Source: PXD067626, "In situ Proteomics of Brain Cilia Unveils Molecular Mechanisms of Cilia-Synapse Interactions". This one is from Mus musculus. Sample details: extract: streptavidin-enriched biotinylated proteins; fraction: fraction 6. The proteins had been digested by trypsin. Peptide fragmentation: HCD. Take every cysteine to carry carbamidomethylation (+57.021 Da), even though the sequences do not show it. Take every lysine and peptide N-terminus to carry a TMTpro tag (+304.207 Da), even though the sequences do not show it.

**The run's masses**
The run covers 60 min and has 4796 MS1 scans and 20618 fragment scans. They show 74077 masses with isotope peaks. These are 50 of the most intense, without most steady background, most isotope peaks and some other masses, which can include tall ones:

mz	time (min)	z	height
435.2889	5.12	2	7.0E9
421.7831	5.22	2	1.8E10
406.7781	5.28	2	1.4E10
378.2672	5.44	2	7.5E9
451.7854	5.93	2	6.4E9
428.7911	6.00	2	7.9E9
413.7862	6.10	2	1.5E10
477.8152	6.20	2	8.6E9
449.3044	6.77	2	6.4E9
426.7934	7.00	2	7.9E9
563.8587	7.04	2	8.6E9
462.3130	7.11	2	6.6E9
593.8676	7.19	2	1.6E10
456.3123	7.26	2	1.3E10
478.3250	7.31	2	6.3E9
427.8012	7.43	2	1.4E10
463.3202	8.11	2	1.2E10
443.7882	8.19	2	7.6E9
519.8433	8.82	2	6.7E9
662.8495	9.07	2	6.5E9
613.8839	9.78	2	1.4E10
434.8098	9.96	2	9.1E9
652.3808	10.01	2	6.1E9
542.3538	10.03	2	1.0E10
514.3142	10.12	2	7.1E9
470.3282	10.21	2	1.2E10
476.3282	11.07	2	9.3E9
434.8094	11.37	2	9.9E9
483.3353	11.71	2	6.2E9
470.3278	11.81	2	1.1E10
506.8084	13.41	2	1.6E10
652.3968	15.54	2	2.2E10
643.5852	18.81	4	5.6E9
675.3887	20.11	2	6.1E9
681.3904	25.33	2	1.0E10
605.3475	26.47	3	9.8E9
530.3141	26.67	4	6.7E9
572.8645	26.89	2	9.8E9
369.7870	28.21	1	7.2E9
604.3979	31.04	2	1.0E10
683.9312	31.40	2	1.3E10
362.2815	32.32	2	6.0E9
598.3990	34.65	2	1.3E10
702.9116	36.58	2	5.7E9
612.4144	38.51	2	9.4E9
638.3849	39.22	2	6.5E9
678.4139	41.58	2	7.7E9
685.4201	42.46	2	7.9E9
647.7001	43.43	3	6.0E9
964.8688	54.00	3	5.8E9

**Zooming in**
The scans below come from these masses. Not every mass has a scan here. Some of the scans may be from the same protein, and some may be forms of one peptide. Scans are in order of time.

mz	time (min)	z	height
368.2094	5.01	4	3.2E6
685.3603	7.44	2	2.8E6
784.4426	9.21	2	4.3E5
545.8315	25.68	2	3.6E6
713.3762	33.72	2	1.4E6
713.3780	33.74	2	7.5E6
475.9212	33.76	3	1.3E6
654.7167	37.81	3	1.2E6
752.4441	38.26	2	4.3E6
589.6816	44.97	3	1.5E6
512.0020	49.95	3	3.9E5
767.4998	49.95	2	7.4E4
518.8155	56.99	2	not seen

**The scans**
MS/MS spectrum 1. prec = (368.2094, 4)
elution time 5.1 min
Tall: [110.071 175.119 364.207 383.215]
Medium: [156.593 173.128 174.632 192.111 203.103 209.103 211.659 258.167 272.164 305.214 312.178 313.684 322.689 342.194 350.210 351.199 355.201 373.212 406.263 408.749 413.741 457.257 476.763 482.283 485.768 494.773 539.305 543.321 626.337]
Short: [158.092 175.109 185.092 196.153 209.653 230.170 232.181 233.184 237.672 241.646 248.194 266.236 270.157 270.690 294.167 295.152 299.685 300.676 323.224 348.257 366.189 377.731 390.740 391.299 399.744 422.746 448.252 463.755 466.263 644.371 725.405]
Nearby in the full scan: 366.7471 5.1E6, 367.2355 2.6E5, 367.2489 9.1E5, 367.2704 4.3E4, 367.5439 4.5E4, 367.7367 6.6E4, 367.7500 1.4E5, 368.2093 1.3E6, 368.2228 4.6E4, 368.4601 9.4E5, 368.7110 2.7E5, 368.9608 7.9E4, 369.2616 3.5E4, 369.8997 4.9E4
Marked peaks:
- 175.119: y1 +R
- 312.178: y2 +H
- 156.593: y2^2+
- 383.215: y3 +A
- 192.111: y3^2+
- 482.283: y4 +V
- 241.646: y4^2+
- 539.305: y5 +G
- 270.157: y5^2+
- 626.337: y6 +S
- 725.405: y7 +V
- 406.263: b1 +T
- 543.321: b2 +H
- 272.164: b2^2+
- 644.371: b3 +T
- 322.689: b3^2+
- 373.212: b4^2+ +T
- 422.746: b5^2+ +V
- 466.263: b6^2+ +S
- 494.773: b7^2+ +G
- 158.092: y1-17
- 294.167: y2-18
- 295.152: y2-17
- 366.189: y3-17
- 313.684: b3-18^2+
- 364.207: b4-18^2+
- 413.741: b5-18^2+
- 457.257: b6-18^2+
- 485.768: b7-18^2+
- 175.109: internal-TT-28
- 185.092: internal-TT-18
- 203.103: internal-TT
- 209.103: internal-AH
- 110.071: H immonium
- 305.214: tag ion
Call: THTTVSGVAHR [secure]
From: Propionyl-CoA carboxylase beta chain, mitochondrial (Pccb, Q99MN9)

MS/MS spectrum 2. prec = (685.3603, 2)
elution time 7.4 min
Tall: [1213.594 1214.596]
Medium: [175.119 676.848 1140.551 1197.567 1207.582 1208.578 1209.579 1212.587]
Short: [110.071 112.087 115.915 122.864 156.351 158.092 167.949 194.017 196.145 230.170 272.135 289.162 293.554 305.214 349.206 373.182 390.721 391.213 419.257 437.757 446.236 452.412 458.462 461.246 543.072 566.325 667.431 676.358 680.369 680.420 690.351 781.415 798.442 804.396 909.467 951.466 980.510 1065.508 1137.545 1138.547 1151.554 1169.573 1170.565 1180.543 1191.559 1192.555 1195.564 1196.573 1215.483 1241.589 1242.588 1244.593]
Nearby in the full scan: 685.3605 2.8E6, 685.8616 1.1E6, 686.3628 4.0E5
Marked peaks:
- 175.119: y1 +R
- 289.162: y2 +N
- 461.246: y4 +AT
- 690.351: y6 +TQ
- 804.396: y7 +N
- 951.466: y8 +F
- 419.257: b1 +N
- 566.325: b2 +F
- 680.369: b3 +N
- 781.415: b4 +T
- 909.467: b5 +Q
- 980.510: b6 +A
- 158.092: y1-17
- 272.135: y2-17
- 373.182: y3-17
- 676.358: precursor-18^2+
- 676.848: precursor-17^2+
- 112.087: R-17 immonium
- 305.214: tag ion
Call: NFNTQATNR [secure]
From: Lysozyme C (LYZ, P00698, Gallus gallus), a common contaminant

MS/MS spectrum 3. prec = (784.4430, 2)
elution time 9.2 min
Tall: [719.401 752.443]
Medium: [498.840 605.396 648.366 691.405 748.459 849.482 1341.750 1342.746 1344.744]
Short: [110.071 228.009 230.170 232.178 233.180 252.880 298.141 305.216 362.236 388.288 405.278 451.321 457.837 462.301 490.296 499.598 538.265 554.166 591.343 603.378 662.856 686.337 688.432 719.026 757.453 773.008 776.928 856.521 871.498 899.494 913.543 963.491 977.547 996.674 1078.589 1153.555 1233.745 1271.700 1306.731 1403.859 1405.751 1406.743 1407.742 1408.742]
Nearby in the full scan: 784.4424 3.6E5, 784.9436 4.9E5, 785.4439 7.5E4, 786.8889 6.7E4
Marked peaks:
- 451.321: y1 +K
- 605.396: y3 +PG
- 849.482: y5 +PM[Oxidation]
- 977.547: y7 +GA
- 1078.589: y8 +T
- 362.236: b1 +G
- 490.296: b2 +Q
- 591.343: b3 +T
- 648.366: b4 +G
- 719.401: b5 +A
- 963.491: b7 +PM[Oxidation]
- 688.432: y4-64
- 856.521: y6-64
- 913.543: y7-64
- 899.494: b7-64
- 462.301: a2
- 691.405: a5
- 752.443: precursor-64^2+
- 305.216: tag ion
Call: GQTGAPM[Oxidation]PGK [uncertain] or GQTGAP[Oxidation]MPGK [outside chance]

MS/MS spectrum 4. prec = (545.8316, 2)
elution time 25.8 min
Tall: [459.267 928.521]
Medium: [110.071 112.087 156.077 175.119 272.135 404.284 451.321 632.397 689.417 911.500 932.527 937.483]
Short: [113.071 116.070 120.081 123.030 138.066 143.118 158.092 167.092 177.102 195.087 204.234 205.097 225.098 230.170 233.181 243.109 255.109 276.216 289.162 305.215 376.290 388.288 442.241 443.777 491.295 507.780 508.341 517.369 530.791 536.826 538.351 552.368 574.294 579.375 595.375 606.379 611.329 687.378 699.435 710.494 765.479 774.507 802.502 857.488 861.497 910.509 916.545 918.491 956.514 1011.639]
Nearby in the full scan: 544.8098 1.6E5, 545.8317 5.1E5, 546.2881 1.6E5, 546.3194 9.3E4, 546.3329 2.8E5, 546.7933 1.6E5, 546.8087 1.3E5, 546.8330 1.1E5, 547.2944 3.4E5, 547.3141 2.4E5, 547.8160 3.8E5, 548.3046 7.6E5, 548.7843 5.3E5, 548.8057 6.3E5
Marked peaks:
- 175.119: y1 +R
- 289.162: y2 +N
- 459.267: y4 +GL
- 574.294: y5 +D
- 687.378: y6 +L
- 404.284: b1 +V
- 517.369: b2 +L
- 632.397: b3 +D
- 689.417: b4 +G
- 802.502: b5 +L
- 916.545: b6 +N
- 158.092: y1-17
- 272.135: y2-17
- 442.241: y4-17
- 376.290: a1
- 774.507: a5
- 536.826: precursor-18^2+
- 112.087: R-17 immonium
- 305.215: tag ion
Call: VLDGLNR [secure]
From: Aldo-keto reductase family 1 member C21 (Akr1c21, Q91WR5)

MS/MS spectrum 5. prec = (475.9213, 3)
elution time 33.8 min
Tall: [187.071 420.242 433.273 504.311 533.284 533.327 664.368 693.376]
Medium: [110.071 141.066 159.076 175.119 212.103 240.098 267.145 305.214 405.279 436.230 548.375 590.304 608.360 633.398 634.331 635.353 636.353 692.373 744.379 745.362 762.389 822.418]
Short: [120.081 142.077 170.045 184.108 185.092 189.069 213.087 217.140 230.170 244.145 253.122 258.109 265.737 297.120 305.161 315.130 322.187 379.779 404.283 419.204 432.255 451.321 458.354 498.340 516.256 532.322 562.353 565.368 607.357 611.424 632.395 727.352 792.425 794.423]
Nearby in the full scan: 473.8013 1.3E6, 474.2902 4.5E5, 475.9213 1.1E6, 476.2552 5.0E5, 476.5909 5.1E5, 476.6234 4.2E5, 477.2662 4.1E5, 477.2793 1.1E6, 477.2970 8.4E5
Marked peaks:
- 175.119: y1 +R
- 322.187: y2 +F
- 436.230: y3 +N
- 533.284: y4 +P
- 267.145: y4^2+
- 634.331: y5 +T
- 762.389: y6 +Q
- 420.242: b1 +D
- 533.327: b2 +L
- 664.368: b3 +M
- 792.425: b4 +Q
- 305.161: y2-17
- 419.204: y3-17
- 516.256: y4-17
- 744.379: y6-18
- 745.362: y6-17
- 120.081: F immonium
- 305.214: tag ion
Call: DLMQTPNFR [secure]
From: Glycerol-3-phosphate dehydrogenase [NAD(+)], cytoplasmic (Gpd1, P13707)

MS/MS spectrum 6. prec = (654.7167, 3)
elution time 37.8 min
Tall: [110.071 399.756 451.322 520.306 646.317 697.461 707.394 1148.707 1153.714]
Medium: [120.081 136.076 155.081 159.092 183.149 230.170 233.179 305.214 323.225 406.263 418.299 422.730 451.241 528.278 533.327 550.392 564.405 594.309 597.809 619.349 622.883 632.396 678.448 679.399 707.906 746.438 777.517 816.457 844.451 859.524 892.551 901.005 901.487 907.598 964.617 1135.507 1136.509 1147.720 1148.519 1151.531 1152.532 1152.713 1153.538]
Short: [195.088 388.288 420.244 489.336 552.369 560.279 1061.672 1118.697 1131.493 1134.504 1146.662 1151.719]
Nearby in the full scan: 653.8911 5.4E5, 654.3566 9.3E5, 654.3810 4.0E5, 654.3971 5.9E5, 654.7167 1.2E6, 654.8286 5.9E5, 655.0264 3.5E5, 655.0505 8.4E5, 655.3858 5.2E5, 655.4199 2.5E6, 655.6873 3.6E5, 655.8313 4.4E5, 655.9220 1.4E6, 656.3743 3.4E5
Marked peaks:
- 451.322: y1 +K
- 550.392: y2 +V
- 697.461: y3 +F
- 907.598: y5 +PI
- 964.617: y6 +G
- 1061.672: y7 +P
- 1118.697: y8 +G
- 420.244: b1 +D
- 594.309: b3 +SS
- 707.394: b4 +I
- 844.451: b5 +H
- 422.730: b5^2+
- 451.241: b6^2+ +G
- 528.278: b8^2+ +PG
- 679.399: a4
- 816.457: a5
- 110.071: H immonium
- 120.081: F immonium
- 305.214: tag ion
Call: DSSIHGPGPIFVK [secure]
From: Partitioning defective 3 homolog B (Pard3b, Q9CSB4)

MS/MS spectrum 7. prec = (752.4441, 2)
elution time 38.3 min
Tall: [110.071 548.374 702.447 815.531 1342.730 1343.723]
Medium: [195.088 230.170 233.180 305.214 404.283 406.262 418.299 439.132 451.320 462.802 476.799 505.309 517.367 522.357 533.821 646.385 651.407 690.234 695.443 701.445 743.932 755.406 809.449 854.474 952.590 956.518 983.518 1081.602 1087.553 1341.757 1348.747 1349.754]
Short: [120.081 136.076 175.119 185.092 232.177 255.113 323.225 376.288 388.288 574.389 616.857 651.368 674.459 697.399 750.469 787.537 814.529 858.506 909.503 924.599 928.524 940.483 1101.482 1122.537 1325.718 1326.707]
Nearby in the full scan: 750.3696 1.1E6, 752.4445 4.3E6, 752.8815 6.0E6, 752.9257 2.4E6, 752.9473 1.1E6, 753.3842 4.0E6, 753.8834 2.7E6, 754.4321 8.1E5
Marked peaks:
- 451.320: y1 +K
- 548.374: y2 +P
- 695.443: y3 +F
- 858.506: y4 +Y
- 646.385: b4
- 809.449: b5 +Y
- 956.518: b6 +F
- 505.309: a3
- 928.524: a6
- 743.932: precursor-17^2+
- 120.081: F immonium
- 136.076: Y immonium
- 305.214: tag ion
Call: NGGLYFPK [probable]
From: Glycine amidinotransferase, mitochondrial (Gatm, Q9D964)

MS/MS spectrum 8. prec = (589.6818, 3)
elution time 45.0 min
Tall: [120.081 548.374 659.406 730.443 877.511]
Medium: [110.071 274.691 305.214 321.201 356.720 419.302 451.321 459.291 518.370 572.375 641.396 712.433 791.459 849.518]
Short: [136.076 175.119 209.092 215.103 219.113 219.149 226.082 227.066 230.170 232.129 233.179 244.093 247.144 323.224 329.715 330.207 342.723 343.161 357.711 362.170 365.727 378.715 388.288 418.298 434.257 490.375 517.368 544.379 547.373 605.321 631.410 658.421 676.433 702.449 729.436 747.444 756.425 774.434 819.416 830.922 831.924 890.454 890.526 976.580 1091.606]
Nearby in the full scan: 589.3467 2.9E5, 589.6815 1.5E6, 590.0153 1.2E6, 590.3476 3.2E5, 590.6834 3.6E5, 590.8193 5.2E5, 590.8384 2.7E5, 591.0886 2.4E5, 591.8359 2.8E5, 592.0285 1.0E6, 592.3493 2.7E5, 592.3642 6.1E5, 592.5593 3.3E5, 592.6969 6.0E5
Marked peaks:
- 451.321: y1 +K
- 548.374: y2 +P
- 274.691: y2^2+
- 676.433: y3 +Q
- 791.459: y4 +D
- 890.526: y5 +V
- 459.291: b2 +PG
- 572.375: b3 +L
- 659.406: b4 +S
- 730.443: b5 +A
- 877.511: b6 +F
- 976.580: b7 +V
- 1091.606: b8 +D
- 658.421: y3-18
- 330.207: y3-17^2+
- 774.434: y4-17
- 641.396: b4-18
- 712.433: b5-18
- 544.379: a3
- 631.410: a4
- 702.449: a5
- 849.518: a6
- 215.103: internal-VD
- 219.113: internal-AF
- 219.149: internal-FV-28
- 244.093: internal-DQ
- 247.144: internal-FV
- 343.161: internal-VDQ
- 362.170: internal-FVD
- 120.081: F immonium
- 305.214: tag ion
Call: PGLSAFVDQPK [secure]
From: Ectonucleoside triphosphate diphosphohydrolase 5 (Entpd5, Q9WUZ9)

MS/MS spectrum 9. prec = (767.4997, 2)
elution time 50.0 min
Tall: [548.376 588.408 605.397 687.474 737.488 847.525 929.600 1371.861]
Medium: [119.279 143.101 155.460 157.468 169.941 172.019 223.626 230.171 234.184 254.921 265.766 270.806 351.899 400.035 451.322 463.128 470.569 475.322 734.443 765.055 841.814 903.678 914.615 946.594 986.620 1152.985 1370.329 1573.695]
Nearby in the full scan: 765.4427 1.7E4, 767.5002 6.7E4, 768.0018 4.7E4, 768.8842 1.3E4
Marked peaks:
- 451.322: y1 +K
- 548.376: y2 +P
- 605.397: y3 +G
- 734.443: y4 +E
- 847.525: y5 +L
- 946.594: y6 +V
- 475.322: b2 +GL
- 588.408: b3 +L
- 687.474: b4 +V
- 929.600: b6 +LE
- 986.620: b7 +G
Call: GLLVLEGPK [secure]
From: Cytochrome P450 4B1 (Cyp4b1, Q64462)

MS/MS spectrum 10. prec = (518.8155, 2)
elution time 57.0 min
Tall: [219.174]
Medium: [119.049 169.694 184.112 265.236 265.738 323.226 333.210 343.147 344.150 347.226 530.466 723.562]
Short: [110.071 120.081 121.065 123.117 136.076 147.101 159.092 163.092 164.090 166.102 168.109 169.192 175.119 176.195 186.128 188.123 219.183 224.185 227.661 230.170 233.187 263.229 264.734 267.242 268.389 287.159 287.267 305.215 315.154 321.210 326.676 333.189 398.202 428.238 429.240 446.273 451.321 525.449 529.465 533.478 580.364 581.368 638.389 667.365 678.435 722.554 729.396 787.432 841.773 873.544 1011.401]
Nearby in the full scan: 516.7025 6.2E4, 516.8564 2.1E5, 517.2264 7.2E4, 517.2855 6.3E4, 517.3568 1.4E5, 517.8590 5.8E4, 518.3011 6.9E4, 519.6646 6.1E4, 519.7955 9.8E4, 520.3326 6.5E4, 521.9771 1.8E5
Marked peaks: no ion series assigned
Call: unknown

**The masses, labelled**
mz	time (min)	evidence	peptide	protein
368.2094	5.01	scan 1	THTTVSGVAHR	Pccb
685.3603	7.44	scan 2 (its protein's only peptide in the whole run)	NFNTQATNR	LYZ of Gallus gallus, a contaminant (rests on one peptide)
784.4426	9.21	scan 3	GQTGAPM[Oxidation]PGK (uncertain)	-
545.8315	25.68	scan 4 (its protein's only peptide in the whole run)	VLDGLNR	Akr1c21 (rests on one peptide)
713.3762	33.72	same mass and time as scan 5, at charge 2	DLMQTPNFR	Gpd1
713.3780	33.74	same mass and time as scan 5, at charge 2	DLMQTPNFR	Gpd1
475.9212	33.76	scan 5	DLMQTPNFR	Gpd1
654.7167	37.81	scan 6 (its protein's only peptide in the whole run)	DSSIHGPGPIFVK	Pard3b (rests on one peptide)
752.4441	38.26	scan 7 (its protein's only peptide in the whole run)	NGGLYFPK	Gatm (rests on one peptide)
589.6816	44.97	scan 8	PGLSAFVDQPK	Entpd5
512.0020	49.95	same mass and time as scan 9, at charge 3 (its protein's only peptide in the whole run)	GLLVLEGPK	Cyp4b1 (rests on one peptide)
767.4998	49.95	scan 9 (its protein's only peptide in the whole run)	GLLVLEGPK	Cyp4b1 (rests on one peptide)
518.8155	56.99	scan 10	unassigned	-